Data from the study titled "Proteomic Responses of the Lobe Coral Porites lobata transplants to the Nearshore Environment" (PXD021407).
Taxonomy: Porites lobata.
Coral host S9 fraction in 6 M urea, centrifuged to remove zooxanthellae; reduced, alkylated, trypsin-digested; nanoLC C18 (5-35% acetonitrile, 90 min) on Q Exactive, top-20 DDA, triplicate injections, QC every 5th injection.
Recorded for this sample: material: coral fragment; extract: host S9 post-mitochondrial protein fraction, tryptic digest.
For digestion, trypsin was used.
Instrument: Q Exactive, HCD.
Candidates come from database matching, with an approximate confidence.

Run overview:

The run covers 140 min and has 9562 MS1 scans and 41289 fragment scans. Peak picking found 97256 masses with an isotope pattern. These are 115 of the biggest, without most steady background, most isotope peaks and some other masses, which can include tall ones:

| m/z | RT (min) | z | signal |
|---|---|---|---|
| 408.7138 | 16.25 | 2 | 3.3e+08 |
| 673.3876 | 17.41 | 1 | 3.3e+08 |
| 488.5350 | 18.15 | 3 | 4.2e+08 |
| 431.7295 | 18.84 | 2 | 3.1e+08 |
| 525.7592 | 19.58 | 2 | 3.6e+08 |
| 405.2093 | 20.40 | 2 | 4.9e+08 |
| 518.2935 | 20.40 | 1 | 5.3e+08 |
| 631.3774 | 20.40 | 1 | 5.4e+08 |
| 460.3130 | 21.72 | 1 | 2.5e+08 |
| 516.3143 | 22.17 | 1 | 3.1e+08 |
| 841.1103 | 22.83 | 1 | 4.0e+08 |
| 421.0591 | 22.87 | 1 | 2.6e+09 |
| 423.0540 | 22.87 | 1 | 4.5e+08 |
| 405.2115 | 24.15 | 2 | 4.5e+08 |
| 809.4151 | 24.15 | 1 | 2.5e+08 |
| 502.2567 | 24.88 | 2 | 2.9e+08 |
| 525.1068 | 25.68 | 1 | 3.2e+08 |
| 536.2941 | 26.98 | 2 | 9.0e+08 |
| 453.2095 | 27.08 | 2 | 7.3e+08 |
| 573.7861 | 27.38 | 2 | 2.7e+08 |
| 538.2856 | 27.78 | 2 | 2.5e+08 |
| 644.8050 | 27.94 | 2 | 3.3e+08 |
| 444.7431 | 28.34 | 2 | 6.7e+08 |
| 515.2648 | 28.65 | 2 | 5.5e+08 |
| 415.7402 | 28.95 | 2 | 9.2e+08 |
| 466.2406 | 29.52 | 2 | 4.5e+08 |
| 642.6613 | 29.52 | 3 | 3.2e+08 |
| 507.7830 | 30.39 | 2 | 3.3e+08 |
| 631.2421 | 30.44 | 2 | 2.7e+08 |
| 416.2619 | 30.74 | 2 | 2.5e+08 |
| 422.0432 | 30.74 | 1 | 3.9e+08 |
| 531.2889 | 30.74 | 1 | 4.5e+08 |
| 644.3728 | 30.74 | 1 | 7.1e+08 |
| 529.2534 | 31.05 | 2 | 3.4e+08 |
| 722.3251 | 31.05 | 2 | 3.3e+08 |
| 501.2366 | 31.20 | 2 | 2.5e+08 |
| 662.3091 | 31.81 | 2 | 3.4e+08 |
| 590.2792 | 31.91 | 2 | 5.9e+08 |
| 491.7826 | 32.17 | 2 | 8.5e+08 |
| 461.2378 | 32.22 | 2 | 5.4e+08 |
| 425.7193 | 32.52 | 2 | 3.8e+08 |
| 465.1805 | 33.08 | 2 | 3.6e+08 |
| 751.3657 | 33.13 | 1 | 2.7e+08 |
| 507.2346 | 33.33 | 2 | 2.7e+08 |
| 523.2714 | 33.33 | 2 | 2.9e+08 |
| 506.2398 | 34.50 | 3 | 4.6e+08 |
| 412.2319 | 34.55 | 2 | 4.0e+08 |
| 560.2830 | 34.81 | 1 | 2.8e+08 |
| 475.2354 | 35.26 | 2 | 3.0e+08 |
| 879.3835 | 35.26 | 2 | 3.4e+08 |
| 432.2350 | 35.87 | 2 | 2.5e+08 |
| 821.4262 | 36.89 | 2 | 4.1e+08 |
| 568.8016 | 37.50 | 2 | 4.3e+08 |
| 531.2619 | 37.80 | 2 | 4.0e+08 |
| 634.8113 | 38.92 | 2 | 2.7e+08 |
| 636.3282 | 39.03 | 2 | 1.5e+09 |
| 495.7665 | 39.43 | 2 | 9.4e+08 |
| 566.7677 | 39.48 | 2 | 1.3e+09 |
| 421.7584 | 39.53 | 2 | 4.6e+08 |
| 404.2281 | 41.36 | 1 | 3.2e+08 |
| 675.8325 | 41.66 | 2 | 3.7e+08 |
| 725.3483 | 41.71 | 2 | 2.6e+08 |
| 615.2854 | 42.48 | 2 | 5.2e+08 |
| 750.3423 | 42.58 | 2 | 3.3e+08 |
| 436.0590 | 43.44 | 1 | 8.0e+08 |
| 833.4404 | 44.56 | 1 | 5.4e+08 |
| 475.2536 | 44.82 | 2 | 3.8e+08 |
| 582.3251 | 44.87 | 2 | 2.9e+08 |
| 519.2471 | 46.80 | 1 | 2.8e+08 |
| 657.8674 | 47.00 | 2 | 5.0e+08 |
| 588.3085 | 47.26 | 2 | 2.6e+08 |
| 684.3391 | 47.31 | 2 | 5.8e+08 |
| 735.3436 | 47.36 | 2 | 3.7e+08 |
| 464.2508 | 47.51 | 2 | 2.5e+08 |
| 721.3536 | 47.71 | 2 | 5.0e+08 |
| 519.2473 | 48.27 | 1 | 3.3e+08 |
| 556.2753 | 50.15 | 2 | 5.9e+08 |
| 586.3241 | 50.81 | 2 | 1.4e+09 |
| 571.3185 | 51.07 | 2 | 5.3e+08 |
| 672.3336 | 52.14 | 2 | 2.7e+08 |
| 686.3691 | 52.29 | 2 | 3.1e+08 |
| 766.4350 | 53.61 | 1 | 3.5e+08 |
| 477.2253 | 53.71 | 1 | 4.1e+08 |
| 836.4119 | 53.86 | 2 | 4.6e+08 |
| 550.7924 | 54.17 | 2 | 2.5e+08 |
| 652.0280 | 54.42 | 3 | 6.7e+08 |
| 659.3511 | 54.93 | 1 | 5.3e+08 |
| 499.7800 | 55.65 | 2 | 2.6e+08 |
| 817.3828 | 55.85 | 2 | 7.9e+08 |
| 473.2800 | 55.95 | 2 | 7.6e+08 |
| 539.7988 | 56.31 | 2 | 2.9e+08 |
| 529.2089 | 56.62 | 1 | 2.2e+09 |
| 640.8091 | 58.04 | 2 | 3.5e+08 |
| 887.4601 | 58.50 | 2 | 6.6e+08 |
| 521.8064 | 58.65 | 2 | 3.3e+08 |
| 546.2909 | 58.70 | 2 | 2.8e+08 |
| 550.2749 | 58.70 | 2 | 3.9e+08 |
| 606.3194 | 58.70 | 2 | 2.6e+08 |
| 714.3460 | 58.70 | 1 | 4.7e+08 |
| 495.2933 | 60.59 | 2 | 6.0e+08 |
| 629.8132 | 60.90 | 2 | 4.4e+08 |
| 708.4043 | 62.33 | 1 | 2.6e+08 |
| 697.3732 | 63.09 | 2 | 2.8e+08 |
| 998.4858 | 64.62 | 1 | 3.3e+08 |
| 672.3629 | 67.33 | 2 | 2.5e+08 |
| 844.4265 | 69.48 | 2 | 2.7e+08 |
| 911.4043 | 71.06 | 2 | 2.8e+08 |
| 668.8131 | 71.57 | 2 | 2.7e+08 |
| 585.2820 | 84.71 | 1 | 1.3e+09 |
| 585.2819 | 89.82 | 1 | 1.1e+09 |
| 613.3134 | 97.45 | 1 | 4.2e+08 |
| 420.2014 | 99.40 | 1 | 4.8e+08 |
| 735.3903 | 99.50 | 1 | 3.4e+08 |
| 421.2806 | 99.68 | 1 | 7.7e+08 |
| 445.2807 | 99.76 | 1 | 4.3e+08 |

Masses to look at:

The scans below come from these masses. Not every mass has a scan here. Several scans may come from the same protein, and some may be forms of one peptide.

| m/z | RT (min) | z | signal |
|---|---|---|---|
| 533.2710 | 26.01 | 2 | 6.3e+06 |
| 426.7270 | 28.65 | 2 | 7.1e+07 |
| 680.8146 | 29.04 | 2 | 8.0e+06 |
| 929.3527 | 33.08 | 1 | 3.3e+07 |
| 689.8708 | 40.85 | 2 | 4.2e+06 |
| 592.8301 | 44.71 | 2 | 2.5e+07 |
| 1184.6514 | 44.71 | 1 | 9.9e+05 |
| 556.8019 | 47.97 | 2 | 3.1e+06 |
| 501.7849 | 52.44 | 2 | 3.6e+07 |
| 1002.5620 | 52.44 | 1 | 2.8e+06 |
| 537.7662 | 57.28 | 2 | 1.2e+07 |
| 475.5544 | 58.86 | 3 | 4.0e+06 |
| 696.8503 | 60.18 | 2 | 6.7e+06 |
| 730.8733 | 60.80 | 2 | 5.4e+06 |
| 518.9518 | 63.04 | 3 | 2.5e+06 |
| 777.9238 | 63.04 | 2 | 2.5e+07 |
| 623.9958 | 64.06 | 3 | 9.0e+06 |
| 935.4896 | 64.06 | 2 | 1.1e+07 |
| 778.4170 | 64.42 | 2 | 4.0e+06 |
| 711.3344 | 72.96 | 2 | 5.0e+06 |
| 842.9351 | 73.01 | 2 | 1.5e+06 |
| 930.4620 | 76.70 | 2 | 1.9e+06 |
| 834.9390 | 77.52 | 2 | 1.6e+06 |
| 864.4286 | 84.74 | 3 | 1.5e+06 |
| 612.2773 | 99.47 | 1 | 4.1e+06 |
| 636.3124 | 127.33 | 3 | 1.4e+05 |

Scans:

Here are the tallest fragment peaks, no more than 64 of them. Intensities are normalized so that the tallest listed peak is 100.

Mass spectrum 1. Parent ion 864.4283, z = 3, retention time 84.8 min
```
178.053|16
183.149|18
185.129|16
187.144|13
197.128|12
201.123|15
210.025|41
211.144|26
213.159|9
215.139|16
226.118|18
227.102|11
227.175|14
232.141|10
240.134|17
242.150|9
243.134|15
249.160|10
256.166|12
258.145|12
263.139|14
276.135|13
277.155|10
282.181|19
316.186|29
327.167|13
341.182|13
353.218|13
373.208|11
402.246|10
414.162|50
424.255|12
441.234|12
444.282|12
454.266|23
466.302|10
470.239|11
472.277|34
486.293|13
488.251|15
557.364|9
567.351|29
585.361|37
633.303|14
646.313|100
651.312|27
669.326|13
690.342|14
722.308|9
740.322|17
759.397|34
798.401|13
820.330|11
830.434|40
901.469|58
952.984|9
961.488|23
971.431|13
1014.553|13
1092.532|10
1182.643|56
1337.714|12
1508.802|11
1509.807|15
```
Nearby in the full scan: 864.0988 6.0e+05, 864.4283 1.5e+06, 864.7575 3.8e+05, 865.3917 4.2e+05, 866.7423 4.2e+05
Top hit: GSLYTFPGSGDPQTPAIAALPGMWR as its M+1 isotope
Certainty: 90%
From: Uncharacterized protein (PLOB_00049325, A0ABN8PYC9)
Ion assignments:
m/z 240.134: b3-H2O
m/z 256.166: int(AIA)
m/z 258.145: b3
m/z 282.181: int(PAI)
m/z 327.167: int(PQT)
m/z 353.218: int(PAIA)
m/z 414.162: int(PGSGD)
m/z 424.255: int(PAIAA)
m/z 646.313: y5
m/z 651.312: b6-H2O
m/z 669.326: b6
m/z 759.397: y6
m/z 830.434: y7
m/z 901.469: y8
m/z 961.488: y19++
m/z 1014.553: y9
m/z 1182.643: y11
m/z 1508.802: y14
m/z 1509.807: y14 isotope

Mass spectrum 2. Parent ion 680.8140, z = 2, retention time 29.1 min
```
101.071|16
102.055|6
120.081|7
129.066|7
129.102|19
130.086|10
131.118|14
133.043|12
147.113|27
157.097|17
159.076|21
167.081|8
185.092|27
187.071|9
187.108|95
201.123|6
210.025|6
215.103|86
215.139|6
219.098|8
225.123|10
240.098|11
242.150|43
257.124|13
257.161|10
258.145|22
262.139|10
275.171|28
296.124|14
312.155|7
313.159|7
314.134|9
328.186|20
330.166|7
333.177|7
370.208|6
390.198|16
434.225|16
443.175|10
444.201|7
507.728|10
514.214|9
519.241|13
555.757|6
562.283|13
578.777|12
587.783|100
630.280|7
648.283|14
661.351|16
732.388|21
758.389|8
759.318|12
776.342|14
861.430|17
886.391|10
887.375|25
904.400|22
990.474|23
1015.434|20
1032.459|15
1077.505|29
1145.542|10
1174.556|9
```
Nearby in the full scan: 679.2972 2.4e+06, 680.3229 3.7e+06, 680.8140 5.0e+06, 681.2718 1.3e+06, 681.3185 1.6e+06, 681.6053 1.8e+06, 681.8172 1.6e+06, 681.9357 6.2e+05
Top hit: DAPSEEAVQTADK
Certainty: 99%
From: Prefoldin subunit 2 (PLOB_00012853, A0ABN8QYX6)
Ion assignments:
m/z 101.071: immonium Q
m/z 102.055: immonium E
m/z 129.102: y1-H2O
m/z 130.086: y1-NH3
m/z 147.113: y1
m/z 159.076: a2
m/z 187.071: b2
m/z 262.139: y2
m/z 296.124: int(PSE-H2O)
m/z 314.134: int(PSE)
m/z 333.177: y3
m/z 434.225: y4
m/z 443.175: int(PSEE)
m/z 514.214: int(PSEEA)
m/z 562.283: y5
m/z 578.777: y11-H2O++
m/z 587.783: y11++
m/z 661.351: y6
m/z 732.388: y7
m/z 861.430: y8
m/z 990.474: y9
m/z 1077.505: y10
m/z 1174.556: y11
Likely co-fragmented peptide: DVLQQQEEDQK, 2+, precursor 680.32. Ions: b2 215.103, y2 275.171, b3 328.186, y3 390.198, y4 519.241, y5 648.283, y6 776.342, y7 904.400, y8 1032.459, y9 1145.542

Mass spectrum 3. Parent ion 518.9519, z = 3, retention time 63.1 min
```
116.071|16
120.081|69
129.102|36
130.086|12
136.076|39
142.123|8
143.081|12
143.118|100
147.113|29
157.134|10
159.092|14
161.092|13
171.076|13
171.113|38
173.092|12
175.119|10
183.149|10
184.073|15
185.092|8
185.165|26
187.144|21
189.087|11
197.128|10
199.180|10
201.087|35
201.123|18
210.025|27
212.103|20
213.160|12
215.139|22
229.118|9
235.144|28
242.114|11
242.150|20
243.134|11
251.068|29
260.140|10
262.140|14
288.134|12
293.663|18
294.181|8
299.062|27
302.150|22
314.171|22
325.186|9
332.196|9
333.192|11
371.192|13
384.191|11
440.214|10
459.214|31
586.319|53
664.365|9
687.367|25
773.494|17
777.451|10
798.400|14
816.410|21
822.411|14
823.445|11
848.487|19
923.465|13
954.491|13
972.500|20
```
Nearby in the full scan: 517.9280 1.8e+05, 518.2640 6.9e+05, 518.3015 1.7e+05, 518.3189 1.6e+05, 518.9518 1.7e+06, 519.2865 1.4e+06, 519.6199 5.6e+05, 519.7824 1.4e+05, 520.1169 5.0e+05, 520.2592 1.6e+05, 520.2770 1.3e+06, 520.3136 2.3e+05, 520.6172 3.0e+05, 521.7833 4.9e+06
Top hit: GIAEIVGVETPNIDK
Certainty: 99%
From: Opine dehydrogenase domain-containing protein (PLOB_00047653, A0ABN8PTI7)
Ion assignments:
m/z 129.102: y1-H2O
m/z 130.086: y1-NH3
m/z 143.118: a2
m/z 147.113: y1
m/z 171.113: b2
m/z 242.150: b3
m/z 262.140: y2
m/z 293.663: y5++
m/z 314.171: int(IAE)
m/z 325.186: int(PNI)
m/z 371.192: b4
m/z 440.214: int(PNID)
m/z 586.319: y5
m/z 687.367: y6
m/z 798.400: y7-H2O
m/z 816.410: y7
m/z 954.491: y9-H2O
m/z 972.500: y9

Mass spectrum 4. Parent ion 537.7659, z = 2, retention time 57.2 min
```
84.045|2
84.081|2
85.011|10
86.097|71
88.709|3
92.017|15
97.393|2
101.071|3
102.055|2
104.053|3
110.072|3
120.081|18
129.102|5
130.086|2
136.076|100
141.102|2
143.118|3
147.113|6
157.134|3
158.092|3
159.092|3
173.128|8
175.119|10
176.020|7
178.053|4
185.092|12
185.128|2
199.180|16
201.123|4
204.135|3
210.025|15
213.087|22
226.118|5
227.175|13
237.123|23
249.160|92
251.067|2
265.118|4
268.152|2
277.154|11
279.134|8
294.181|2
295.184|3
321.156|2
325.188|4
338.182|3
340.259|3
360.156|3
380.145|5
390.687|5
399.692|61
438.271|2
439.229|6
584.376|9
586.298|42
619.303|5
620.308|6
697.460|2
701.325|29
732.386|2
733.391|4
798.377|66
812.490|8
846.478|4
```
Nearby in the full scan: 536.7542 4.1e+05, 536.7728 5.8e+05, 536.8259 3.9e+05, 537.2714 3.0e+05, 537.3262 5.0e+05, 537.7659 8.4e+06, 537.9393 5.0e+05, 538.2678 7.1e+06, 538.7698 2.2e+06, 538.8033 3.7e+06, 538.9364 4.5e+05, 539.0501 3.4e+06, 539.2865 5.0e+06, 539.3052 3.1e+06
Top hit: YLPDFTYR
Certainty: 95%
From: Opine dehydrogenase domain-containing protein (PLOB_00047653, A0ABN8PTI7)
Ion assignments:
m/z 86.097: immonium L/I
m/z 120.081: immonium F
m/z 136.076: immonium Y
m/z 158.092: y1-NH3
m/z 175.119: y1
m/z 185.092: int(PD-CO)
m/z 213.087: int(PD)
m/z 237.123: int(TY-CO)
m/z 249.160: a2
m/z 265.118: int(TY)
m/z 277.154: b2
m/z 321.156: y2-NH3
m/z 338.182: y2
m/z 360.156: int(PDF)
m/z 390.687: y6-H2O++
m/z 399.692: y6++
m/z 439.229: y3
m/z 586.298: y4
m/z 701.325: y5
m/z 798.377: y6

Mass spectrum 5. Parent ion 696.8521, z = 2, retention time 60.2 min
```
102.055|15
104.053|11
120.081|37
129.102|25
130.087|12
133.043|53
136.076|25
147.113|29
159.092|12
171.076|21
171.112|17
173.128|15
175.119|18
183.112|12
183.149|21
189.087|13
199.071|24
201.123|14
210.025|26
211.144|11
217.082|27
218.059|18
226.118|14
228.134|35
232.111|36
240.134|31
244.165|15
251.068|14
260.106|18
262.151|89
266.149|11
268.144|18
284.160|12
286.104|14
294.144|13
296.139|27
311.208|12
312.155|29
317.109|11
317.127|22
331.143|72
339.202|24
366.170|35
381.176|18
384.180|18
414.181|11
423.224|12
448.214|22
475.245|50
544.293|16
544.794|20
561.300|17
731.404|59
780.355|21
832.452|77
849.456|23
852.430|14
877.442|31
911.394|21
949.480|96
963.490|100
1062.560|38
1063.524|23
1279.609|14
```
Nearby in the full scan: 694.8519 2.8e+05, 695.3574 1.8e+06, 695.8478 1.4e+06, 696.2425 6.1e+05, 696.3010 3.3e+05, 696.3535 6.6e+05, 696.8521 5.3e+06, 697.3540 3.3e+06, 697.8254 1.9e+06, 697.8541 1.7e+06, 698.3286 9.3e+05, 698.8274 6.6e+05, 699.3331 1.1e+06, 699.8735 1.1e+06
Top hit: IGC[+57.0215]VMTGLIADSR
Certainty: 99%
From: Proteasome subunit alpha type (PLOB_00008711, A0ABN8QN82)
Ion assignments:
m/z 104.053: immonium M
m/z 133.043: immonium C(cam)
m/z 171.112: b2
m/z 175.119: y1
m/z 262.151: y2
m/z 317.127: int(GC[+57.0215]V)
m/z 331.143: b3
m/z 448.214: y4
m/z 561.300: y5
m/z 731.404: y7
m/z 832.452: y8
m/z 963.490: y9
m/z 1062.560: y10
m/z 1279.609: y12

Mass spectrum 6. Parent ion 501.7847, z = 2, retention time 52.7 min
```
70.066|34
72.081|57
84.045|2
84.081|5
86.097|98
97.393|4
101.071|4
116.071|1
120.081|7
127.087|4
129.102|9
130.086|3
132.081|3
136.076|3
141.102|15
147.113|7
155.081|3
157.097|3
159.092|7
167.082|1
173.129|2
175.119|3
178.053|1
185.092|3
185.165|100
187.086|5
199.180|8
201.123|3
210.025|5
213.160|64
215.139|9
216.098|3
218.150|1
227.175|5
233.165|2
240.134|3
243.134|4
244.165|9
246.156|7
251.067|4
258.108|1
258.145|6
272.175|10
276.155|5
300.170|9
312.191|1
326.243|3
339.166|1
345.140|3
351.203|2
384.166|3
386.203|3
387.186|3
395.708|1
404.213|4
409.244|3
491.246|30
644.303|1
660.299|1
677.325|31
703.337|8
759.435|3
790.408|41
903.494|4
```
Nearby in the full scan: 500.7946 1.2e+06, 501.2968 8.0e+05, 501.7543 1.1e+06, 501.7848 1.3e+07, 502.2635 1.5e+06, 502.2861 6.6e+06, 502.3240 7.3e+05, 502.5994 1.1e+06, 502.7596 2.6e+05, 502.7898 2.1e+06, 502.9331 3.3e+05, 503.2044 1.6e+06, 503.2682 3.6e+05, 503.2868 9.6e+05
Top hit: VLLWSQEK
Certainty: 99%
From: Opine dehydrogenase domain-containing protein (PLOB_00047653, A0ABN8PTI7)
Ion assignments:
m/z 72.081: immonium V
m/z 84.045: immonium E-H2O
m/z 84.081: immonium K-NH3
m/z 86.097: immonium L/I
m/z 101.071: immonium Q
m/z 129.102: y1-H2O
m/z 130.086: y1-NH3
m/z 147.113: y1
m/z 159.092: immonium W
m/z 185.165: a2
m/z 199.180: int(LL-CO)
m/z 213.160: b2
m/z 216.098: int(SQ)
m/z 227.175: int(LL)
m/z 258.108: int(QE)
m/z 258.145: y2-H2O
m/z 272.175: int(LW-CO)
m/z 276.155: y2
m/z 300.170: int(LW)
m/z 326.243: b3
m/z 339.166: y5++
m/z 345.140: int(SQE)
m/z 386.203: y3-H2O
m/z 387.186: y3-NH3
m/z 395.708: y6++
m/z 404.213: y3
m/z 491.246: y4
m/z 660.299: y5-NH3
m/z 677.325: y5
m/z 790.408: y6
m/z 903.494: y7

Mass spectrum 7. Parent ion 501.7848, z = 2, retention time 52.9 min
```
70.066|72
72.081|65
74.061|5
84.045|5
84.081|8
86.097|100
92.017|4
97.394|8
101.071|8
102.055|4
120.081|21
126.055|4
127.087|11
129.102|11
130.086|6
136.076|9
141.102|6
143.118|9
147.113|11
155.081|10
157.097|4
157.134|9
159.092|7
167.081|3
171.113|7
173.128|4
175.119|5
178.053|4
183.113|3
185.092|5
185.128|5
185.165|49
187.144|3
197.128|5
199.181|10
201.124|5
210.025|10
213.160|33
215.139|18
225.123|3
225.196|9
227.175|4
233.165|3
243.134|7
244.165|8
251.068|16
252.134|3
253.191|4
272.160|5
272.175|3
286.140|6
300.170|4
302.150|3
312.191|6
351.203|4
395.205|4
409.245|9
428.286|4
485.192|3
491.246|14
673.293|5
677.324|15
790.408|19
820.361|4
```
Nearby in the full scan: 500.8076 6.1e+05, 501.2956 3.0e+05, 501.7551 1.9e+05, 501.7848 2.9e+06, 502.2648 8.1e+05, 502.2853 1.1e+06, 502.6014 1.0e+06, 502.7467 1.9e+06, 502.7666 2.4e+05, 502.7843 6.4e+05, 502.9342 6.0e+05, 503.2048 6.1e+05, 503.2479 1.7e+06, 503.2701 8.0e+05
Same precursor as scan 6 and at about the same time. The peaks in common include scan 6's b2, y1, y4, y5 and y6.
Top hit: VLLWSQEK
Certainty: 98%
From: Opine dehydrogenase domain-containing protein (PLOB_00047653, A0ABN8PTI7)
Ion assignments:
m/z 72.081: immonium V
m/z 84.045: immonium E-H2O
m/z 84.081: immonium K-NH3
m/z 86.097: immonium L/I
m/z 101.071: immonium Q
m/z 102.055: immonium E
m/z 129.102: y1-H2O
m/z 130.086: y1-NH3
m/z 147.113: y1
m/z 159.092: immonium W
m/z 185.165: a2
m/z 199.181: int(LL-CO)
m/z 213.160: b2
m/z 227.175: int(LL)
m/z 272.175: int(LW-CO)
m/z 300.170: int(LW)
m/z 491.246: y4
m/z 677.324: y5
m/z 790.408: y6

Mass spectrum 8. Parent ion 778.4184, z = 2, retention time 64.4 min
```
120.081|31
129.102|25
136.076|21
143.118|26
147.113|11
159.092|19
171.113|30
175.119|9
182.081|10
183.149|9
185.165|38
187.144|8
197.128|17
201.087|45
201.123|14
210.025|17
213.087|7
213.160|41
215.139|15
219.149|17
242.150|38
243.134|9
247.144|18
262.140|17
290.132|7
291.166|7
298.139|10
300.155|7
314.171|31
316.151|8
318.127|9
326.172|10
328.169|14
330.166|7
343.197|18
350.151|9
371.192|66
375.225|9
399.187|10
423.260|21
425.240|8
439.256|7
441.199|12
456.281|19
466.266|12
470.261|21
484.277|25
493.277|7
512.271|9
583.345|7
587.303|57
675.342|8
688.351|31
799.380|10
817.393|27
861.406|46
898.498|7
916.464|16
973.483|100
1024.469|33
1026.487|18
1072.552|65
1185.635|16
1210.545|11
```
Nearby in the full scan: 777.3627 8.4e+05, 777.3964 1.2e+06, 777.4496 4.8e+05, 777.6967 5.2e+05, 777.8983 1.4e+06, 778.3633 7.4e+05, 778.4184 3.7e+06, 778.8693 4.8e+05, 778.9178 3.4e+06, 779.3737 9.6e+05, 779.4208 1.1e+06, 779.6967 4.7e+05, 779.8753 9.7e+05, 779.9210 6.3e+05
Against scan 3, this peptide measures about 0.99 Da heavier. The peaks in common include scan 3's b2, b3, b4, y1 and y2. Shifted by that mass: scan 3's y5 to 587.303, y6 to 688.351, y7 to 817.393, y9 to 973.483.
Top hit: GIAEIVGVETPN[+0.9840]IDK
Certainty: 95%
From: Opine dehydrogenase domain-containing protein (PLOB_00047653, A0ABN8PTI7)
Ion assignments:
m/z 129.102: y1-H2O
m/z 143.118: a2
m/z 147.113: y1
m/z 171.113: b2
m/z 185.165: int(IV-CO)
m/z 201.087: int(AE)
m/z 213.087: int(PN[+0.9840])
m/z 213.160: int(IV)
m/z 215.139: int(EI-CO)
m/z 242.150: b3
m/z 243.134: int(EI)
m/z 262.140: y2
m/z 314.171: int(IAE)
m/z 326.172: int(PN[+0.9840]I)
m/z 330.166: int(VET)
m/z 343.197: a4
m/z 371.192: b4
m/z 375.225: y3
m/z 441.199: int(PN[+0.9840]ID)
m/z 456.281: a5
m/z 466.266: b5-H2O
m/z 484.277: b5
m/z 583.345: b6
m/z 587.303: y5
m/z 688.351: y6
m/z 799.380: y7-H2O
m/z 817.393: y7
m/z 916.464: y8
m/z 973.483: y9
m/z 1072.552: y10
m/z 1185.635: y11

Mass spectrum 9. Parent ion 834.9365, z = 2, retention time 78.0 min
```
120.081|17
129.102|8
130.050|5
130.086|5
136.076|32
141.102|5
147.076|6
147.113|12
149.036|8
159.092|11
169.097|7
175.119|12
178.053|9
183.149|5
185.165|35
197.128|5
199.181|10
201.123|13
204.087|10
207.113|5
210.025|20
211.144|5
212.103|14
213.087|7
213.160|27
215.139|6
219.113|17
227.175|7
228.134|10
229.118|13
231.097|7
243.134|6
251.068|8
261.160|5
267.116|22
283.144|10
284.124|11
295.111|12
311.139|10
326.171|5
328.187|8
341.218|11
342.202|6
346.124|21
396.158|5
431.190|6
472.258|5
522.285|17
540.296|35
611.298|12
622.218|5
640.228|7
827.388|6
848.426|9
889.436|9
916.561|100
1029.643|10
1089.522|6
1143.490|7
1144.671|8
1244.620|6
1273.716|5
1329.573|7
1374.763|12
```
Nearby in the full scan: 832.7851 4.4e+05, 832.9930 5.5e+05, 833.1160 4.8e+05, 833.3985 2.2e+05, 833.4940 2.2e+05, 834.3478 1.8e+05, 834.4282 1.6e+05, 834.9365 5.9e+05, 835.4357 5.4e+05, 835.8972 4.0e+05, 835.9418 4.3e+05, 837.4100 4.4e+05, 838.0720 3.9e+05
Top hit: YMTEDIPYGLVVIR
Certainty: 90%
From: Opine dehydrogenase domain-containing protein (PLOB_00047653, A0ABN8PTI7)
Ion assignments:
m/z 136.076: immonium Y
m/z 175.119: y1
m/z 267.116: a2
m/z 295.111: b2
m/z 326.171: int(DIP)
m/z 346.124: int(TED)
m/z 396.158: b3
m/z 622.218: b5-H2O
m/z 640.228: b5
m/z 916.561: y8
m/z 1029.643: y9
m/z 1144.671: y10
m/z 1273.716: y11
m/z 1374.763: y12

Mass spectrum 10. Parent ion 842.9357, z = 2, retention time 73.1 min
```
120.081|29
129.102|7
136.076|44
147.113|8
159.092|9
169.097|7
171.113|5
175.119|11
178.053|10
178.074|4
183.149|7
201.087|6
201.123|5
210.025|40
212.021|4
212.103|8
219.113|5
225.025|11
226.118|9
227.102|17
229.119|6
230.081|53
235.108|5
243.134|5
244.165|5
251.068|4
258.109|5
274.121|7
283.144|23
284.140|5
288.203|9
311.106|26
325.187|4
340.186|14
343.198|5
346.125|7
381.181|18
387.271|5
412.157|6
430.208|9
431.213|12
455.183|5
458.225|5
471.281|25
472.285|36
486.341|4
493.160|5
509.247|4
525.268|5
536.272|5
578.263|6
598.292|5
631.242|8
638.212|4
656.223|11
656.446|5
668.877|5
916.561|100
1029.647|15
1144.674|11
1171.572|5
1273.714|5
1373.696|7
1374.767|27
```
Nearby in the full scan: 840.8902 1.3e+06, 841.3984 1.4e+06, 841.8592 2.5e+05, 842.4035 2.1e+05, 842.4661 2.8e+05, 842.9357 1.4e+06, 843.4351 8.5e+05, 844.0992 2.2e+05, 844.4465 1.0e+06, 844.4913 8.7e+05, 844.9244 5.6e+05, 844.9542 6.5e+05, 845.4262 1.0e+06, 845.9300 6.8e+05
Relative to scan 9, this peptide measures about 16.00 Da heavier. Shared peaks include that scan's y1, y8, y9, y10, y11 and y12. Shifted by that mass: that scan's b2 to 311.106, b3 to 412.157, b5 to 656.223.
Top hit: YM[+15.9949]TEDIPYGLVVIR
Certainty: 99%
From: Opine dehydrogenase domain-containing protein (PLOB_00047653, A0ABN8PTI7)
Ion assignments:
m/z 136.076: immonium Y
m/z 175.119: y1
m/z 288.203: y2
m/z 311.106: b2
m/z 346.125: int(TED)
m/z 387.271: y3
m/z 412.157: b3
m/z 486.341: y4
m/z 493.160: int(M[+15.9949]TED)
m/z 638.212: b5-H2O
m/z 656.223: b5
m/z 656.446: y6
m/z 916.561: y8
m/z 1029.647: y9
m/z 1144.674: y10
m/z 1273.714: y11
m/z 1374.767: y12

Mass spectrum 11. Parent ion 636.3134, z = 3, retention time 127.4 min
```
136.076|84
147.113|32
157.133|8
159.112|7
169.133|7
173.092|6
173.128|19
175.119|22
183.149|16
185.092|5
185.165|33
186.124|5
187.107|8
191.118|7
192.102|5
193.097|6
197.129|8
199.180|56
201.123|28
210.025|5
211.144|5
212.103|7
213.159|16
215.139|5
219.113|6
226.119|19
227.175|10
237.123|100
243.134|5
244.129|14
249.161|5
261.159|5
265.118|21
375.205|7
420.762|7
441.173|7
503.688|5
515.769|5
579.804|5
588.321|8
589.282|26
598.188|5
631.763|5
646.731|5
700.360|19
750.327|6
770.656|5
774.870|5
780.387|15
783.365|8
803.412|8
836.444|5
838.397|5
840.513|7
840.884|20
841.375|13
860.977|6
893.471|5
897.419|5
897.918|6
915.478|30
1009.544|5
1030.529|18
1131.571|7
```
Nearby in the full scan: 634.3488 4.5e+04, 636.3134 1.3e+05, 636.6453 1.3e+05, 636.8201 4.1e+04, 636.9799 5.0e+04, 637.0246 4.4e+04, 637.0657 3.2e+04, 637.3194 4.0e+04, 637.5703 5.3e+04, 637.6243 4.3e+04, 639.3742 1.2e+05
Top hit: LLDSDTMTHLFELSER
Certainty: 95%
From: Proteasome subunit alpha type (PLOB_00008711, A0ABN8QN82)
Ion assignments:
m/z 175.119: y1
m/z 199.180: a2
m/z 227.175: b2
m/z 244.129: y4-NH3++
m/z 515.769: y8++
m/z 780.387: y6
m/z 783.365: y13++
m/z 840.884: y14++
m/z 893.471: y7
m/z 897.419: y15++
m/z 897.918: y15++ isotope
m/z 1030.529: y8
m/z 1131.571: y9

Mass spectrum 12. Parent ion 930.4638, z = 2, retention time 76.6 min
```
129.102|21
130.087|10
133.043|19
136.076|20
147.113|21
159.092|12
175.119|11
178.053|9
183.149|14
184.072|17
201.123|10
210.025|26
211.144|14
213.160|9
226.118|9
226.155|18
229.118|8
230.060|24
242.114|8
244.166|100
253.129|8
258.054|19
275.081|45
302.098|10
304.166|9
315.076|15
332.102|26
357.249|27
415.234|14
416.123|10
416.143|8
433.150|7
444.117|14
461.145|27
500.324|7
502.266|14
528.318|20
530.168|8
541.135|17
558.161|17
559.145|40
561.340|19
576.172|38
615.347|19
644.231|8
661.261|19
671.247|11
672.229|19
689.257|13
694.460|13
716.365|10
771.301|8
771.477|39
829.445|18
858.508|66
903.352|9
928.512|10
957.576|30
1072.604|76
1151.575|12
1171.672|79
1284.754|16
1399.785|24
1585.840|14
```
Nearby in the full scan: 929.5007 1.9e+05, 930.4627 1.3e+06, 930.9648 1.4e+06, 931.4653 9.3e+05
Top hit: C[+57.0215]NGEDIVDVSPIGFIPK
Certainty: 99%
From: phosphoenolpyruvate carboxykinase (GTP) (PLOB_00004380, A0ABN8QEI3)
Ion assignments:
m/z 129.102: y1-H2O
m/z 130.087: y1-NH3
m/z 133.043: a1
m/z 147.113: y1
m/z 183.149: int(PI-CO)
m/z 201.123: int(DI-CO)
m/z 211.144: int(PI)
m/z 213.160: int(IV)
m/z 226.155: y2-H2O
m/z 229.118: int(DI)
m/z 244.166: y2
m/z 258.054: b2-NH3
m/z 275.081: b2
m/z 302.098: int(GED)
m/z 315.076: b3-NH3
m/z 332.102: b3
m/z 357.249: y3
m/z 415.234: int(PIGF)
m/z 416.143: int(NGED)
m/z 433.150: a4
m/z 444.117: b4-NH3
m/z 461.145: b4
m/z 528.318: int(PIGFI)
m/z 558.161: b5-H2O
m/z 559.145: b5-NH3
m/z 561.340: y5
m/z 576.172: b5
m/z 661.261: a6
m/z 671.247: b6-H2O
m/z 672.229: b6-NH3
m/z 689.257: b6
m/z 771.301: b7-NH3
m/z 771.477: y7
m/z 858.508: y8
m/z 903.352: b8
m/z 957.576: y9
m/z 1072.604: y10
m/z 1171.672: y11
m/z 1284.754: y12
m/z 1399.785: y13
m/z 1585.840: y15

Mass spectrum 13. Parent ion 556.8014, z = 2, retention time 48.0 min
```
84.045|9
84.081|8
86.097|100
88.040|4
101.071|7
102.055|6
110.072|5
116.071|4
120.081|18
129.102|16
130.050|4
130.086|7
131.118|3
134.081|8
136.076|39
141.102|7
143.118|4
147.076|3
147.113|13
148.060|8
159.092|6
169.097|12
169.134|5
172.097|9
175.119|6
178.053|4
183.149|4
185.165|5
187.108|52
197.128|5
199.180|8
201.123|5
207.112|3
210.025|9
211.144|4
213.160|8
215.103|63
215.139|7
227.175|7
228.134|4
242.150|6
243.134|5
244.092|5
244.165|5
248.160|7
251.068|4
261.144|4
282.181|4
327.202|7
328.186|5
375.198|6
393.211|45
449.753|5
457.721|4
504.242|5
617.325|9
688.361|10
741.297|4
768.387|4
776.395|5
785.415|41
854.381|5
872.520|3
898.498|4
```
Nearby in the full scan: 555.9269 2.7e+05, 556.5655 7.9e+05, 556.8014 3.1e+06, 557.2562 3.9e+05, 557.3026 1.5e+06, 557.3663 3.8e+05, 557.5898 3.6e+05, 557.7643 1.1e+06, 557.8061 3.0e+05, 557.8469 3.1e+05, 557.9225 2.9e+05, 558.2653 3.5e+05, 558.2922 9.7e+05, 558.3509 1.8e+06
Top hit: DVLPALENNK
Certainty: 99%
From: Prefoldin subunit 2 (PLOB_00012853, A0ABN8QYX6)
Ion assignments:
m/z 84.045: immonium E-H2O
m/z 84.081: immonium K-NH3
m/z 86.097: immonium L/I
m/z 88.040: a1
m/z 102.055: immonium E
m/z 129.102: y1-H2O
m/z 130.086: y1-NH3
m/z 141.102: int(PA-CO)
m/z 147.113: y1
m/z 169.097: int(PA)
m/z 183.149: int(LP-CO)
m/z 185.165: int(VL-CO)
m/z 187.108: a2
m/z 211.144: int(LP)
m/z 213.160: int(VL)
m/z 215.103: b2
m/z 215.139: int(LE-CO)
m/z 243.134: int(LE)
m/z 244.092: int(EN)
m/z 282.181: int(LPA)
m/z 328.186: b3
m/z 375.198: y3
m/z 393.211: y7++
m/z 449.753: y8++
m/z 504.242: y4
m/z 617.325: y5
m/z 688.361: y6
m/z 768.387: y7-NH3
m/z 785.415: y7
m/z 898.498: y8

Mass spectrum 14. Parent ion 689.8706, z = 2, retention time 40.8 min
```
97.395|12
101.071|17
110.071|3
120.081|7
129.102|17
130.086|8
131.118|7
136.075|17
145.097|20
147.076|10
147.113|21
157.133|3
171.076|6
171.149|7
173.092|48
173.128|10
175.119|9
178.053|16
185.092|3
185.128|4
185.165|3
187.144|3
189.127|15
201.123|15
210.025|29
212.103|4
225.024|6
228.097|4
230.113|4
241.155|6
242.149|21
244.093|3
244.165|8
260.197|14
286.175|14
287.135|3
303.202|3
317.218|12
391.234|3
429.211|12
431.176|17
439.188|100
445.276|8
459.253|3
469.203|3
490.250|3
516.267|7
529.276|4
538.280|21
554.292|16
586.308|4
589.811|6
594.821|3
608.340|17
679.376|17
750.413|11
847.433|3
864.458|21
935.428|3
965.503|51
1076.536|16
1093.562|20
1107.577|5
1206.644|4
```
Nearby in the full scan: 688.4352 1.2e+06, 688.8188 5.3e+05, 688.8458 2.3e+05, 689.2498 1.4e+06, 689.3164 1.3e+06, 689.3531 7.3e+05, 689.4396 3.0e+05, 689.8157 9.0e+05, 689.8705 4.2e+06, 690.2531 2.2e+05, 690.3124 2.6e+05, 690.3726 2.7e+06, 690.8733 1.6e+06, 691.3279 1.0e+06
Top hit: TAIQTNAAYQGLK
Certainty: 99%
From: Opine dehydrogenase domain-containing protein (PLOB_00047653, A0ABN8PTI7)
Ion assignments:
m/z 101.071: immonium Q
m/z 129.102: y1-H2O
m/z 130.086: y1-NH3
m/z 136.075: immonium Y
m/z 145.097: a2
m/z 147.113: y1
m/z 157.133: int(AI-CO)
m/z 173.092: b2
m/z 185.128: int(AI)
m/z 212.103: int(QT-H2O)
m/z 230.113: int(QT)
m/z 242.149: int(IQ)
m/z 260.197: y2
m/z 286.175: b3
m/z 287.135: int(TNA)
m/z 317.218: y3
m/z 445.276: y4
m/z 538.280: y10-H2O++
m/z 594.821: y11-H2O++
m/z 608.340: y5
m/z 679.376: y6
m/z 750.413: y7
m/z 847.433: y8-NH3
m/z 864.458: y8
m/z 965.503: y9
m/z 1076.536: y10-NH3
m/z 1093.562: y10
m/z 1206.644: y11

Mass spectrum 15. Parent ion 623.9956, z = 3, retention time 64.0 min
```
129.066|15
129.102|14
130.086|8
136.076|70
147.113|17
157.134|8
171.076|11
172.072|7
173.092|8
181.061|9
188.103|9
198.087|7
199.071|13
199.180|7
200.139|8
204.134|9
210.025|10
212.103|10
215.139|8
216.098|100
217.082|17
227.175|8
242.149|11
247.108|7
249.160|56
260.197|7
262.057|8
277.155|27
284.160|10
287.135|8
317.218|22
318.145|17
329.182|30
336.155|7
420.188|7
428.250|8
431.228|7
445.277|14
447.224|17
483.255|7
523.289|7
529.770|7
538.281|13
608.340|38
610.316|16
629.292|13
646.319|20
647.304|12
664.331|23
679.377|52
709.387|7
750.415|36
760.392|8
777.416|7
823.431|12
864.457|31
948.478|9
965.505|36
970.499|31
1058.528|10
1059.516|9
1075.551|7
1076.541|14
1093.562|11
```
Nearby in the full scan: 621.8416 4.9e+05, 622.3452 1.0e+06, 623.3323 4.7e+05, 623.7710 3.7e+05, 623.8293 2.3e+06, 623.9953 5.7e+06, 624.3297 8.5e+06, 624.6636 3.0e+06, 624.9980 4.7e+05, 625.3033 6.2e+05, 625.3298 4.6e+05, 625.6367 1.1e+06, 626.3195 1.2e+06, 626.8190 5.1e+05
Against scan 14, the neutral mass is about 491.24 Da heavier. Shared peaks include scan 14's y3, y4, y5, y6, y7, y8, y9 and y10. Shifted by that mass: scan 14's b2 to 664.331 (b6 here), b3 to 777.416 (b7 here).
Top hit: TNLYTAIQTNAAYQGLK
Certainty: 99%
From: Opine dehydrogenase domain-containing protein (PLOB_00047653, A0ABN8PTI7)
Ion assignments:
m/z 129.102: y1-H2O
m/z 130.086: y1-NH3
m/z 136.076: immonium Y
m/z 147.113: y1
m/z 173.092: int(TA)
m/z 188.103: a2
m/z 198.087: b2-H2O
m/z 199.071: b2-NH3
m/z 216.098: b2
m/z 242.149: int(IQ)
m/z 249.160: int(LY-CO)
m/z 260.197: y2
m/z 277.155: int(LY)
m/z 287.135: int(TNA)
m/z 317.218: y3
m/z 318.145: int(YTA-H2O)
m/z 329.182: b3
m/z 336.155: int(YTA)
m/z 420.188: int(NAAY)
m/z 428.250: y4-NH3
m/z 445.277: y4
m/z 483.255: y9++
m/z 538.281: y10-H2O++
m/z 608.340: y5
m/z 646.319: b6-H2O
m/z 647.304: b6-NH3
m/z 664.331: b6
m/z 679.377: y6
m/z 750.415: y7
m/z 760.392: b7-NH3
m/z 777.416: b7
m/z 864.457: y8
m/z 948.478: y9-NH3
m/z 965.505: y9
m/z 1075.551: y10-H2O
m/z 1076.541: y10-NH3
m/z 1093.562: y10

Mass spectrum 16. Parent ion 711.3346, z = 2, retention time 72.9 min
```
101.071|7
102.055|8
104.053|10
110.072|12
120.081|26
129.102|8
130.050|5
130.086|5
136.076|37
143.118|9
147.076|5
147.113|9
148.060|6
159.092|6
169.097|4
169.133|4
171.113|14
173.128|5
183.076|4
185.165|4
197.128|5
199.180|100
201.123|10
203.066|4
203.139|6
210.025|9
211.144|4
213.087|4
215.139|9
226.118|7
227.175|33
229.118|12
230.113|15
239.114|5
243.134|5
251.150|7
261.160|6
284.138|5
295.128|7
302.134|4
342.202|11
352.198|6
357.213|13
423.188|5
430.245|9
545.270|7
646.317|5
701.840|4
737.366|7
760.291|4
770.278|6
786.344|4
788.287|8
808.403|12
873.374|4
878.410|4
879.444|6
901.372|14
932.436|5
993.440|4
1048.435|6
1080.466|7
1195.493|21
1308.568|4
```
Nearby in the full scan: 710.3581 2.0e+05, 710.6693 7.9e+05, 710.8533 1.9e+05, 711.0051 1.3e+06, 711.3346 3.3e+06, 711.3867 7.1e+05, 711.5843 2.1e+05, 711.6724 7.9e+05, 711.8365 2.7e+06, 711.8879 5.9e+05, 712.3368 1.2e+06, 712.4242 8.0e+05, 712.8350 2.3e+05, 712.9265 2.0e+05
Compared with scan 11, this peptide measures about 485.26 Da lighter. Shared peaks include that scan's b2. Shifted by that mass: scan 11's y6 to 295.128 (y2 here), y8 to 545.270 (y4 here), y9 to 646.317 (y5 here).
Top hit: LLDSDTMTHLFE
Certainty: 99%
From: Proteasome subunit alpha type (PLOB_00008711, A0ABN8QN82)
Ion assignments:
m/z 102.055: immonium E
m/z 104.053: immonium M
m/z 110.072: immonium H
m/z 120.081: immonium F
m/z 130.050: y1-H2O
m/z 148.060: y1
m/z 199.180: a2
m/z 201.123: int(LD-CO)
m/z 203.066: int(DS)
m/z 227.175: b2
m/z 229.118: int(LD)
m/z 239.114: int(TH)
m/z 251.150: int(HL)
m/z 261.160: int(LF)
m/z 295.128: y2
m/z 342.202: b3
m/z 352.198: int(THL)
m/z 545.270: y4
m/z 646.317: y5
m/z 878.410: y7
m/z 993.440: y8
m/z 1080.466: y9
m/z 1195.493: y10
m/z 1308.568: y11

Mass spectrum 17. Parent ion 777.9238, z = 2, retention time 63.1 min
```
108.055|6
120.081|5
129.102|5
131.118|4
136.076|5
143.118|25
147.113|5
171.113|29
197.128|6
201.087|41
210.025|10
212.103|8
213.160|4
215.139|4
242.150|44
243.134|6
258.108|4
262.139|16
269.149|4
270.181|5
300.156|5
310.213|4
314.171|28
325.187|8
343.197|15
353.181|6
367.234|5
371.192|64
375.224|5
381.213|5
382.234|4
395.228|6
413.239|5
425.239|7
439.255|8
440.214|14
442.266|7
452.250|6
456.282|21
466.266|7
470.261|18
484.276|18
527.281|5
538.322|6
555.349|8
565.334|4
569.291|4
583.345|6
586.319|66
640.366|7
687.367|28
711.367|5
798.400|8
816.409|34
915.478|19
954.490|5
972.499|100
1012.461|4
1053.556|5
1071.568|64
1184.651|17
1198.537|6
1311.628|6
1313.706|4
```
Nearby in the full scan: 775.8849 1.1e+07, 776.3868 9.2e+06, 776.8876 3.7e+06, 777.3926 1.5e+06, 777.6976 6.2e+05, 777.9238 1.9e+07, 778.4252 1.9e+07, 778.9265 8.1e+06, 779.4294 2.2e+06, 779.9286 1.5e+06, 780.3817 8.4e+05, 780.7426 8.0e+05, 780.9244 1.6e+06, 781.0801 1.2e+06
The same neutral mass as scan 3, at another charge and at about the same time. Recurring here: scan 3's b3, b4, y1, y2, y5, y6, y7 and y9.
Top hit: GIAEIVGVETPNIDK
Certainty: 99%
From: Opine dehydrogenase domain-containing protein (PLOB_00047653, A0ABN8PTI7)
Ion assignments:
m/z 129.102: y1-H2O
m/z 143.118: a2
m/z 147.113: y1
m/z 171.113: b2
m/z 201.087: int(AE)
m/z 212.103: int(PN)
m/z 213.160: int(IV)
m/z 215.139: int(EI-CO)
m/z 242.150: b3
m/z 243.134: int(EI)
m/z 262.139: y2
m/z 270.181: int(IVG)
m/z 314.171: int(IAE)
m/z 325.187: int(PNI)
m/z 343.197: a4
m/z 353.181: b4-H2O
m/z 371.192: b4
m/z 375.224: y3
m/z 413.239: int(AEIV)
m/z 440.214: int(PNID)
m/z 456.282: a5
m/z 466.266: b5-H2O
m/z 484.276: b5
m/z 527.281: y10-H2O++
m/z 555.349: a6
m/z 565.334: b6-H2O
m/z 569.291: y5-NH3
m/z 583.345: b6
m/z 586.319: y5
m/z 640.366: b7
m/z 687.367: y6
m/z 798.400: y7-H2O
m/z 816.409: y7
m/z 915.478: y8
m/z 954.490: y9-H2O
m/z 972.499: y9
m/z 1053.556: y10-H2O
m/z 1071.568: y10
m/z 1184.651: y11
m/z 1313.706: y12

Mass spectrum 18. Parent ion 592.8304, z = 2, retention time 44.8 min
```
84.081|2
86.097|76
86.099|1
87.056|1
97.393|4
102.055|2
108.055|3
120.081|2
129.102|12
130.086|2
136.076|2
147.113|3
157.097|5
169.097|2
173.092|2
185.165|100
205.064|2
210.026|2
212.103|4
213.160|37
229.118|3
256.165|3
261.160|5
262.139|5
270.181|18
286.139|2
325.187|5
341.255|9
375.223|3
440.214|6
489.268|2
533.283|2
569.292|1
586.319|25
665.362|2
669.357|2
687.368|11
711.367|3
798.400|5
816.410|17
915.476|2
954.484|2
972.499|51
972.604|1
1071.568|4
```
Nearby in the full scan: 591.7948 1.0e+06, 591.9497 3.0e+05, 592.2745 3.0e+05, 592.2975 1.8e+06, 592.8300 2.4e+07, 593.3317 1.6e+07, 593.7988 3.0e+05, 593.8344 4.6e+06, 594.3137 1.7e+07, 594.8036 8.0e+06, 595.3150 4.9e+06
Against scan 17, this peptide measures about 370.19 Da lighter. Shared peaks include scan 17's y2, y3, y5, y6, y7, y8, y9 and y10. Shifted by that mass: scan 17's b6 to 213.160 (b2 here), b7 to 270.181 (b3 here).
Top hit: IVGVETPNIDK
Certainty: 99%
From: Opine dehydrogenase domain-containing protein (PLOB_00047653, A0ABN8PTI7)
Ion assignments:
m/z 84.081: immonium K-NH3
m/z 86.097: immonium L/I
m/z 87.056: immonium N
m/z 102.055: immonium E
m/z 129.102: y1-H2O
m/z 130.086: y1-NH3
m/z 147.113: y1
m/z 157.097: int(VG)
m/z 185.165: a2
m/z 212.103: int(PN)
m/z 213.160: b2
m/z 229.118: int(VE)
m/z 256.165: int(VGV)
m/z 262.139: y2
m/z 270.181: b3
m/z 286.139: int(GVE)
m/z 325.187: int(PNI)
m/z 375.223: y3
m/z 440.214: int(PNID)
m/z 489.268: y4
m/z 569.292: y5-NH3
m/z 586.319: y5
m/z 669.357: y6-H2O
m/z 687.368: y6
m/z 798.400: y7-H2O
m/z 816.410: y7
m/z 915.476: y8
m/z 954.484: y9-H2O
m/z 972.499: y9
m/z 1071.568: y10

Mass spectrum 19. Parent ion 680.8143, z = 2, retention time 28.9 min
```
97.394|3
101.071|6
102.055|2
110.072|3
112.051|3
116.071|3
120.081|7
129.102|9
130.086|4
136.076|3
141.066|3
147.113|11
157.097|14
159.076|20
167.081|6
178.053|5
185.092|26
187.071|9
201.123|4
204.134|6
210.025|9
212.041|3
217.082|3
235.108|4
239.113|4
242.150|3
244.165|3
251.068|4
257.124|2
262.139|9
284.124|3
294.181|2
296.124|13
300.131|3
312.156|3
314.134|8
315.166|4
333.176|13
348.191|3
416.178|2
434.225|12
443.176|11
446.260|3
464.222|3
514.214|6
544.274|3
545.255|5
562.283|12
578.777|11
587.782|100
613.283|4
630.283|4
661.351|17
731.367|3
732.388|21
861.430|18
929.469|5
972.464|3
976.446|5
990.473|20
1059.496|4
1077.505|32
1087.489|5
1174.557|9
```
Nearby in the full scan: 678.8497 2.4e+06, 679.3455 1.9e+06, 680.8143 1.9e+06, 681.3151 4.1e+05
Same precursor as scan 2 and at about the same time. Recurring here: scan 2's y5, y6, y7, y8, y9, y10, y11 and y11++.
Top hit: DAPSEEAVQTADK
Certainty: 99%
From: Prefoldin subunit 2 (PLOB_00012853, A0ABN8QYX6)
Ion assignments:
m/z 101.071: immonium Q
m/z 102.055: immonium E
m/z 129.102: y1-H2O
m/z 130.086: y1-NH3
m/z 147.113: y1
m/z 157.097: int(PS-CO)
m/z 159.076: a2
m/z 167.081: int(PS-H2O)
m/z 185.092: int(PS)
m/z 187.071: b2
m/z 217.082: int(SE)
m/z 262.139: y2
m/z 284.124: b3
m/z 296.124: int(PSE-H2O)
m/z 314.134: int(PSE)
m/z 315.166: y3-H2O
m/z 333.176: y3
m/z 416.178: int(QTAD)
m/z 434.225: y4
m/z 443.176: int(PSEE)
m/z 514.214: int(PSEEA)
m/z 544.274: y5-H2O
m/z 545.255: y5-NH3
m/z 562.283: y5
m/z 578.777: y11-H2O++
m/z 587.782: y11++
m/z 613.283: int(PSEEAV)
m/z 661.351: y6
m/z 732.388: y7
m/z 861.430: y8
m/z 972.464: y9-H2O
m/z 990.473: y9
m/z 1059.496: y10-H2O
m/z 1077.505: y10
m/z 1174.557: y11

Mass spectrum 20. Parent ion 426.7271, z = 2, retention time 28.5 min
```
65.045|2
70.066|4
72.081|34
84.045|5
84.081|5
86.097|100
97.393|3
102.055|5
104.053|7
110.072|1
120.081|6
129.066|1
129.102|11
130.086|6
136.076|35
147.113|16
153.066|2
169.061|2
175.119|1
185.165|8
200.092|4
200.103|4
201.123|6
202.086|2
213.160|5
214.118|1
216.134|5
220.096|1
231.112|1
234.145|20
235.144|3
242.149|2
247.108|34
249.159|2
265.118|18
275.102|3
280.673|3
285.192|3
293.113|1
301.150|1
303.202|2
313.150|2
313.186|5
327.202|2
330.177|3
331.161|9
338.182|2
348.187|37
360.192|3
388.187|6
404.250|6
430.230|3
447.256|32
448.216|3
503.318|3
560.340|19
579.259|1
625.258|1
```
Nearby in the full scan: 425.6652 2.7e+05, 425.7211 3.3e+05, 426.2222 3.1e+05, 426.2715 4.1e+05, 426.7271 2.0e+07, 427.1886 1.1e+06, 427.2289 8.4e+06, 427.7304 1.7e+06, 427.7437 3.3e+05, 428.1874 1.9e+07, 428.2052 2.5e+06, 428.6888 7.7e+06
Top hit: EYLVNSK
Certainty: 80%
From: Opine dehydrogenase domain-containing protein (PLOB_00047653, A0ABN8PTI7), if the peptide is right
Ion assignments:
m/z 72.081: immonium V
m/z 84.045: immonium E-H2O
m/z 84.081: immonium K-NH3
m/z 86.097: immonium L/I
m/z 102.055: a1
m/z 129.102: y1-H2O
m/z 130.086: y1-NH3
m/z 136.076: immonium Y
m/z 147.113: y1
m/z 185.165: int(LV-CO)
m/z 213.160: int(LV)
m/z 214.118: int(VN)
m/z 216.134: y2-H2O
m/z 234.145: y2
m/z 265.118: a2
m/z 275.102: b2-H2O
m/z 280.673: y5++
m/z 293.113: b2
m/z 301.150: int(VNS)
m/z 327.202: int(LVN)
m/z 330.177: y3-H2O
m/z 331.161: y3-NH3
m/z 348.187: y3
m/z 388.187: b3-H2O
m/z 430.230: y4-NH3
m/z 447.256: y4
m/z 560.340: y5

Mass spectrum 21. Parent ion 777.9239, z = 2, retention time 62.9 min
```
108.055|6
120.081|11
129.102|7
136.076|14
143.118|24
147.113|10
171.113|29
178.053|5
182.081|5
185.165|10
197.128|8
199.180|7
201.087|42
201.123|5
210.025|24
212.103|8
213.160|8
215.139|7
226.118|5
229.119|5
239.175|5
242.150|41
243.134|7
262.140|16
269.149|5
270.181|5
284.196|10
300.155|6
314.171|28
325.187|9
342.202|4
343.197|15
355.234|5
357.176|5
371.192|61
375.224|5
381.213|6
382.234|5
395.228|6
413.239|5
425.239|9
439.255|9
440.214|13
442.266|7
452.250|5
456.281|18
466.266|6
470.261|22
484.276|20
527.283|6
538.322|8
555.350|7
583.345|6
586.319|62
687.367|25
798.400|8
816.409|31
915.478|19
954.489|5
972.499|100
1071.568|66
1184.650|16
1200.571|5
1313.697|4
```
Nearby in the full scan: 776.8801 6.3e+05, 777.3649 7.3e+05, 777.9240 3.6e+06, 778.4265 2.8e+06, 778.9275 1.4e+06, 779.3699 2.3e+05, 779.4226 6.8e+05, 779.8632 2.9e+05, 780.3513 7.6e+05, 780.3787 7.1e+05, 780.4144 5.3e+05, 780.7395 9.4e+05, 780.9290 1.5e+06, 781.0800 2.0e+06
The same precursor as scan 17 and at about the same time. The peaks in common include scan 17's y5, y6, y7, y8, y9, y10, y11 and y12.
Top hit: GIAEIVGVETPNIDK
Certainty: 99%
From: Opine dehydrogenase domain-containing protein (PLOB_00047653, A0ABN8PTI7)
Ion assignments:
m/z 129.102: y1-H2O
m/z 143.118: a2
m/z 147.113: y1
m/z 171.113: b2
m/z 185.165: int(IV-CO)
m/z 201.087: int(AE)
m/z 201.123: int(VE-CO)
m/z 212.103: int(PN)
m/z 213.160: int(IV)
m/z 215.139: int(EI-CO)
m/z 229.119: int(VE)
m/z 242.150: b3
m/z 243.134: int(EI)
m/z 262.140: y2
m/z 270.181: int(IVG)
m/z 314.171: int(IAE)
m/z 325.187: int(PNI)
m/z 342.202: int(EIV)
m/z 343.197: a4
m/z 371.192: b4
m/z 375.224: y3
m/z 413.239: int(AEIV)
m/z 440.214: int(PNID)
m/z 456.281: a5
m/z 466.266: b5-H2O
m/z 484.276: b5
m/z 527.283: y10-H2O++
m/z 555.350: a6
m/z 583.345: b6
m/z 586.319: y5
m/z 687.367: y6
m/z 798.400: y7-H2O
m/z 816.409: y7
m/z 915.478: y8
m/z 954.489: y9-H2O
m/z 972.499: y9
m/z 1071.568: y10
m/z 1184.650: y11
m/z 1313.697: y12

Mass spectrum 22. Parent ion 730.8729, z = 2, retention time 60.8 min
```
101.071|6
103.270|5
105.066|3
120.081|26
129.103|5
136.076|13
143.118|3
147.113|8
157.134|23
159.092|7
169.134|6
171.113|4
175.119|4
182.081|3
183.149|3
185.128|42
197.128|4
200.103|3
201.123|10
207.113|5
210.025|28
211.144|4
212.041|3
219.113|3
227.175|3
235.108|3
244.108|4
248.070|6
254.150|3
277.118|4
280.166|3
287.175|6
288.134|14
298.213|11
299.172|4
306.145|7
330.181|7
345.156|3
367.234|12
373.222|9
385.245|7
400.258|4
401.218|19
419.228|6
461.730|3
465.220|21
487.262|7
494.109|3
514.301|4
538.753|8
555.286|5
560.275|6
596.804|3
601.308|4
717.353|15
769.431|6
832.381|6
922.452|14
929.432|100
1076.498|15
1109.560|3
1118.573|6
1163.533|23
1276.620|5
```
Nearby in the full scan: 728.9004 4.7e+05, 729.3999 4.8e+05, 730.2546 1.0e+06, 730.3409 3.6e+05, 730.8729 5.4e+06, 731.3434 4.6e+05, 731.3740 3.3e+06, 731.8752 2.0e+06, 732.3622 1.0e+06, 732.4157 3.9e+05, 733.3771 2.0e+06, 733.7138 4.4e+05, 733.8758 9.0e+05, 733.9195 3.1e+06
Top hit: ALLSFPDTENPTR
Certainty: 99%
From: Uncharacterized protein (PLOB_00049325, A0ABN8PYC9)
Ion assignments:
m/z 120.081: immonium F
m/z 157.134: a2
m/z 175.119: y1
m/z 185.128: b2
m/z 201.123: int(LS)
m/z 207.113: int(SF-CO)
m/z 227.175: int(LL)
m/z 235.108: int(SF)
m/z 298.213: b3
m/z 367.234: b4-H2O
m/z 373.222: y3
m/z 385.245: b4
m/z 465.220: y8++
m/z 487.262: y4
m/z 514.301: b5-H2O
m/z 538.753: y9++
m/z 717.353: y6
m/z 832.381: y7
m/z 929.432: y8
m/z 1076.498: y9
m/z 1163.533: y10
m/z 1276.620: y11

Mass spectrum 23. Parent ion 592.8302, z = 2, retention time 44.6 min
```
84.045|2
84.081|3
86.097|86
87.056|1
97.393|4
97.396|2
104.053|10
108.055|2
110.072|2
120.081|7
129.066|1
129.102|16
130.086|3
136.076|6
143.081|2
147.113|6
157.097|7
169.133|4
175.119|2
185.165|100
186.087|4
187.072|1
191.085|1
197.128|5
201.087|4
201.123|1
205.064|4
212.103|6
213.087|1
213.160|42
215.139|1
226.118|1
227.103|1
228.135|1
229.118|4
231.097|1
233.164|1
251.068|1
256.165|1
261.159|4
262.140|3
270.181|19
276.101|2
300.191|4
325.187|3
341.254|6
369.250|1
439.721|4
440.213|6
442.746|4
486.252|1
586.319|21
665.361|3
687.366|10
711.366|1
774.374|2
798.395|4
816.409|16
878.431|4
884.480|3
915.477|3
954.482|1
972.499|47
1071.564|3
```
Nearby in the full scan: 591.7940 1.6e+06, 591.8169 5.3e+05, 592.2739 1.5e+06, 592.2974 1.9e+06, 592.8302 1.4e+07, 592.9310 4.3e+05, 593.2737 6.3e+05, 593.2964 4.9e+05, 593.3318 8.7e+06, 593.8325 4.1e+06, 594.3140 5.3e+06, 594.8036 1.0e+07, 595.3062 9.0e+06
Same precursor as scan 18 and at about the same time. Recurring here: scan 18's y1, y2, y5, y6, y7, y8, y9 and y10.
Top hit: IVGVETPNIDK
Certainty: 99%
From: Opine dehydrogenase domain-containing protein (PLOB_00047653, A0ABN8PTI7)
Ion assignments:
m/z 84.045: immonium E-H2O
m/z 84.081: immonium K-NH3
m/z 86.097: immonium L/I
m/z 87.056: immonium N
m/z 129.102: y1-H2O
m/z 130.086: y1-NH3
m/z 147.113: y1
m/z 157.097: int(VG)
m/z 185.165: a2
m/z 201.123: int(VE-CO)
m/z 212.103: int(PN)
m/z 213.087: int(ET-H2O)
m/z 213.160: b2
m/z 228.135: int(NI)
m/z 229.118: int(VE)
m/z 231.097: int(ET)
m/z 256.165: int(VGV)
m/z 262.140: y2
m/z 270.181: b3
m/z 325.187: int(PNI)
m/z 341.254: a4
m/z 369.250: b4
m/z 440.213: int(PNID)
m/z 586.319: y5
m/z 687.366: y6
m/z 798.395: y7-H2O
m/z 816.409: y7
m/z 915.477: y8
m/z 954.482: y9-H2O
m/z 972.499: y9
m/z 1071.564: y10

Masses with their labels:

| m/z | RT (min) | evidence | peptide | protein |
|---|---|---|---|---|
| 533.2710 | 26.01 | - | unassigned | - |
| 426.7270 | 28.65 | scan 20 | EYLVNSK (uncertain) | Opine dehydrogenase domain-containing protein (A0ABN8PTI7), if the peptide is right |
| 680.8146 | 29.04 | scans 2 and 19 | DAPSEEAVQTADK | Prefoldin subunit 2 (A0ABN8QYX6) |
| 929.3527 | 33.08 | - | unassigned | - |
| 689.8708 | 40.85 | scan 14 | TAIQTNAAYQGLK | Opine dehydrogenase domain-containing protein (A0ABN8PTI7) |
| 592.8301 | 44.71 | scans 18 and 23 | IVGVETPNIDK | Opine dehydrogenase domain-containing protein (A0ABN8PTI7) |
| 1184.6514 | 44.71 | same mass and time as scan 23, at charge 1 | IVGVETPNIDK | Opine dehydrogenase domain-containing protein (A0ABN8PTI7) |
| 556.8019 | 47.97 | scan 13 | DVLPALENNK | Prefoldin subunit 2 (A0ABN8QYX6) |
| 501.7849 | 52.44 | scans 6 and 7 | VLLWSQEK | Opine dehydrogenase domain-containing protein (A0ABN8PTI7) |
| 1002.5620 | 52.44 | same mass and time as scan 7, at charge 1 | VLLWSQEK | Opine dehydrogenase domain-containing protein (A0ABN8PTI7) |
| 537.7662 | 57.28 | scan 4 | YLPDFTYR | Opine dehydrogenase domain-containing protein (A0ABN8PTI7) |
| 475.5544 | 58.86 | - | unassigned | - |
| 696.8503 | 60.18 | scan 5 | IGC[+57.0215]VMTGLIADSR | Proteasome subunit alpha type (A0ABN8QN82) |
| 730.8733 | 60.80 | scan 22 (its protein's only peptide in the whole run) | ALLSFPDTENPTR | Uncharacterized protein (A0ABN8PYC9) (rests on one peptide) |
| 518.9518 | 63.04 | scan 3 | GIAEIVGVETPNIDK | Opine dehydrogenase domain-containing protein (A0ABN8PTI7) |
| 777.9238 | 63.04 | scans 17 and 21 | GIAEIVGVETPNIDK | Opine dehydrogenase domain-containing protein (A0ABN8PTI7) |
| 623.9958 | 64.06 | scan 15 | TNLYTAIQTNAAYQGLK | Opine dehydrogenase domain-containing protein (A0ABN8PTI7) |
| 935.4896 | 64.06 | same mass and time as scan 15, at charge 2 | TNLYTAIQTNAAYQGLK | Opine dehydrogenase domain-containing protein (A0ABN8PTI7) |
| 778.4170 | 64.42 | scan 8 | GIAEIVGVETPN[+0.9840]IDK | Opine dehydrogenase domain-containing protein (A0ABN8PTI7) |
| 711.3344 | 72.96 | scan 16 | LLDSDTMTHLFE | Proteasome subunit alpha type (A0ABN8QN82) |
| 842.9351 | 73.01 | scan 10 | YM[+15.9949]TEDIPYGLVVIR | Opine dehydrogenase domain-containing protein (A0ABN8PTI7) |
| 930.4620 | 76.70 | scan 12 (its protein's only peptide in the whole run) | C[+57.0215]NGEDIVDVSPIGFIPK | phosphoenolpyruvate carboxykinase (GTP) (A0ABN8QEI3) (rests on one peptide) |
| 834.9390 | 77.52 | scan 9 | YMTEDIPYGLVVIR | Opine dehydrogenase domain-containing protein (A0ABN8PTI7) |
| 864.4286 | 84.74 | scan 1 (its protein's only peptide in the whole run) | GSLYTFPGSGDPQTPAIAALPGMWR as its M+1 isotope | Uncharacterized protein (A0ABN8PYC9) (rests on one peptide) |
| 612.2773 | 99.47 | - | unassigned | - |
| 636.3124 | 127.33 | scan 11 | LLDSDTMTHLFELSER | Proteasome subunit alpha type (A0ABN8QN82) |

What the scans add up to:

- Scans 1 and 22: 2 peptides of Uncharacterized protein (PLOB_00049325, A0ABN8PYC9). These scans cover residues 135-147 and 275-299 of its 764 residues.
- Scans 2, 13 and 19: 2 peptides of Prefoldin subunit 2 (PLOB_00012853, A0ABN8QYX6). These scans cover residues 79-88 and 125-137 of its 148 residues.
- Scans 3, 4, 6, 7, 8, 9, 10, 14, 15, 17, 18, 21 and 23: 7 peptides of Opine dehydrogenase domain-containing protein (PLOB_00047653, A0ABN8PTI7). These scans cover residues 367-383 and 394-438 of its 472 residues. Scan 20 may belong here too.
- Scans 5, 11 and 16: 3 peptides of Proteasome subunit alpha type (PLOB_00008711, A0ABN8QN82). These scans cover residues 60-88 of its 246 residues.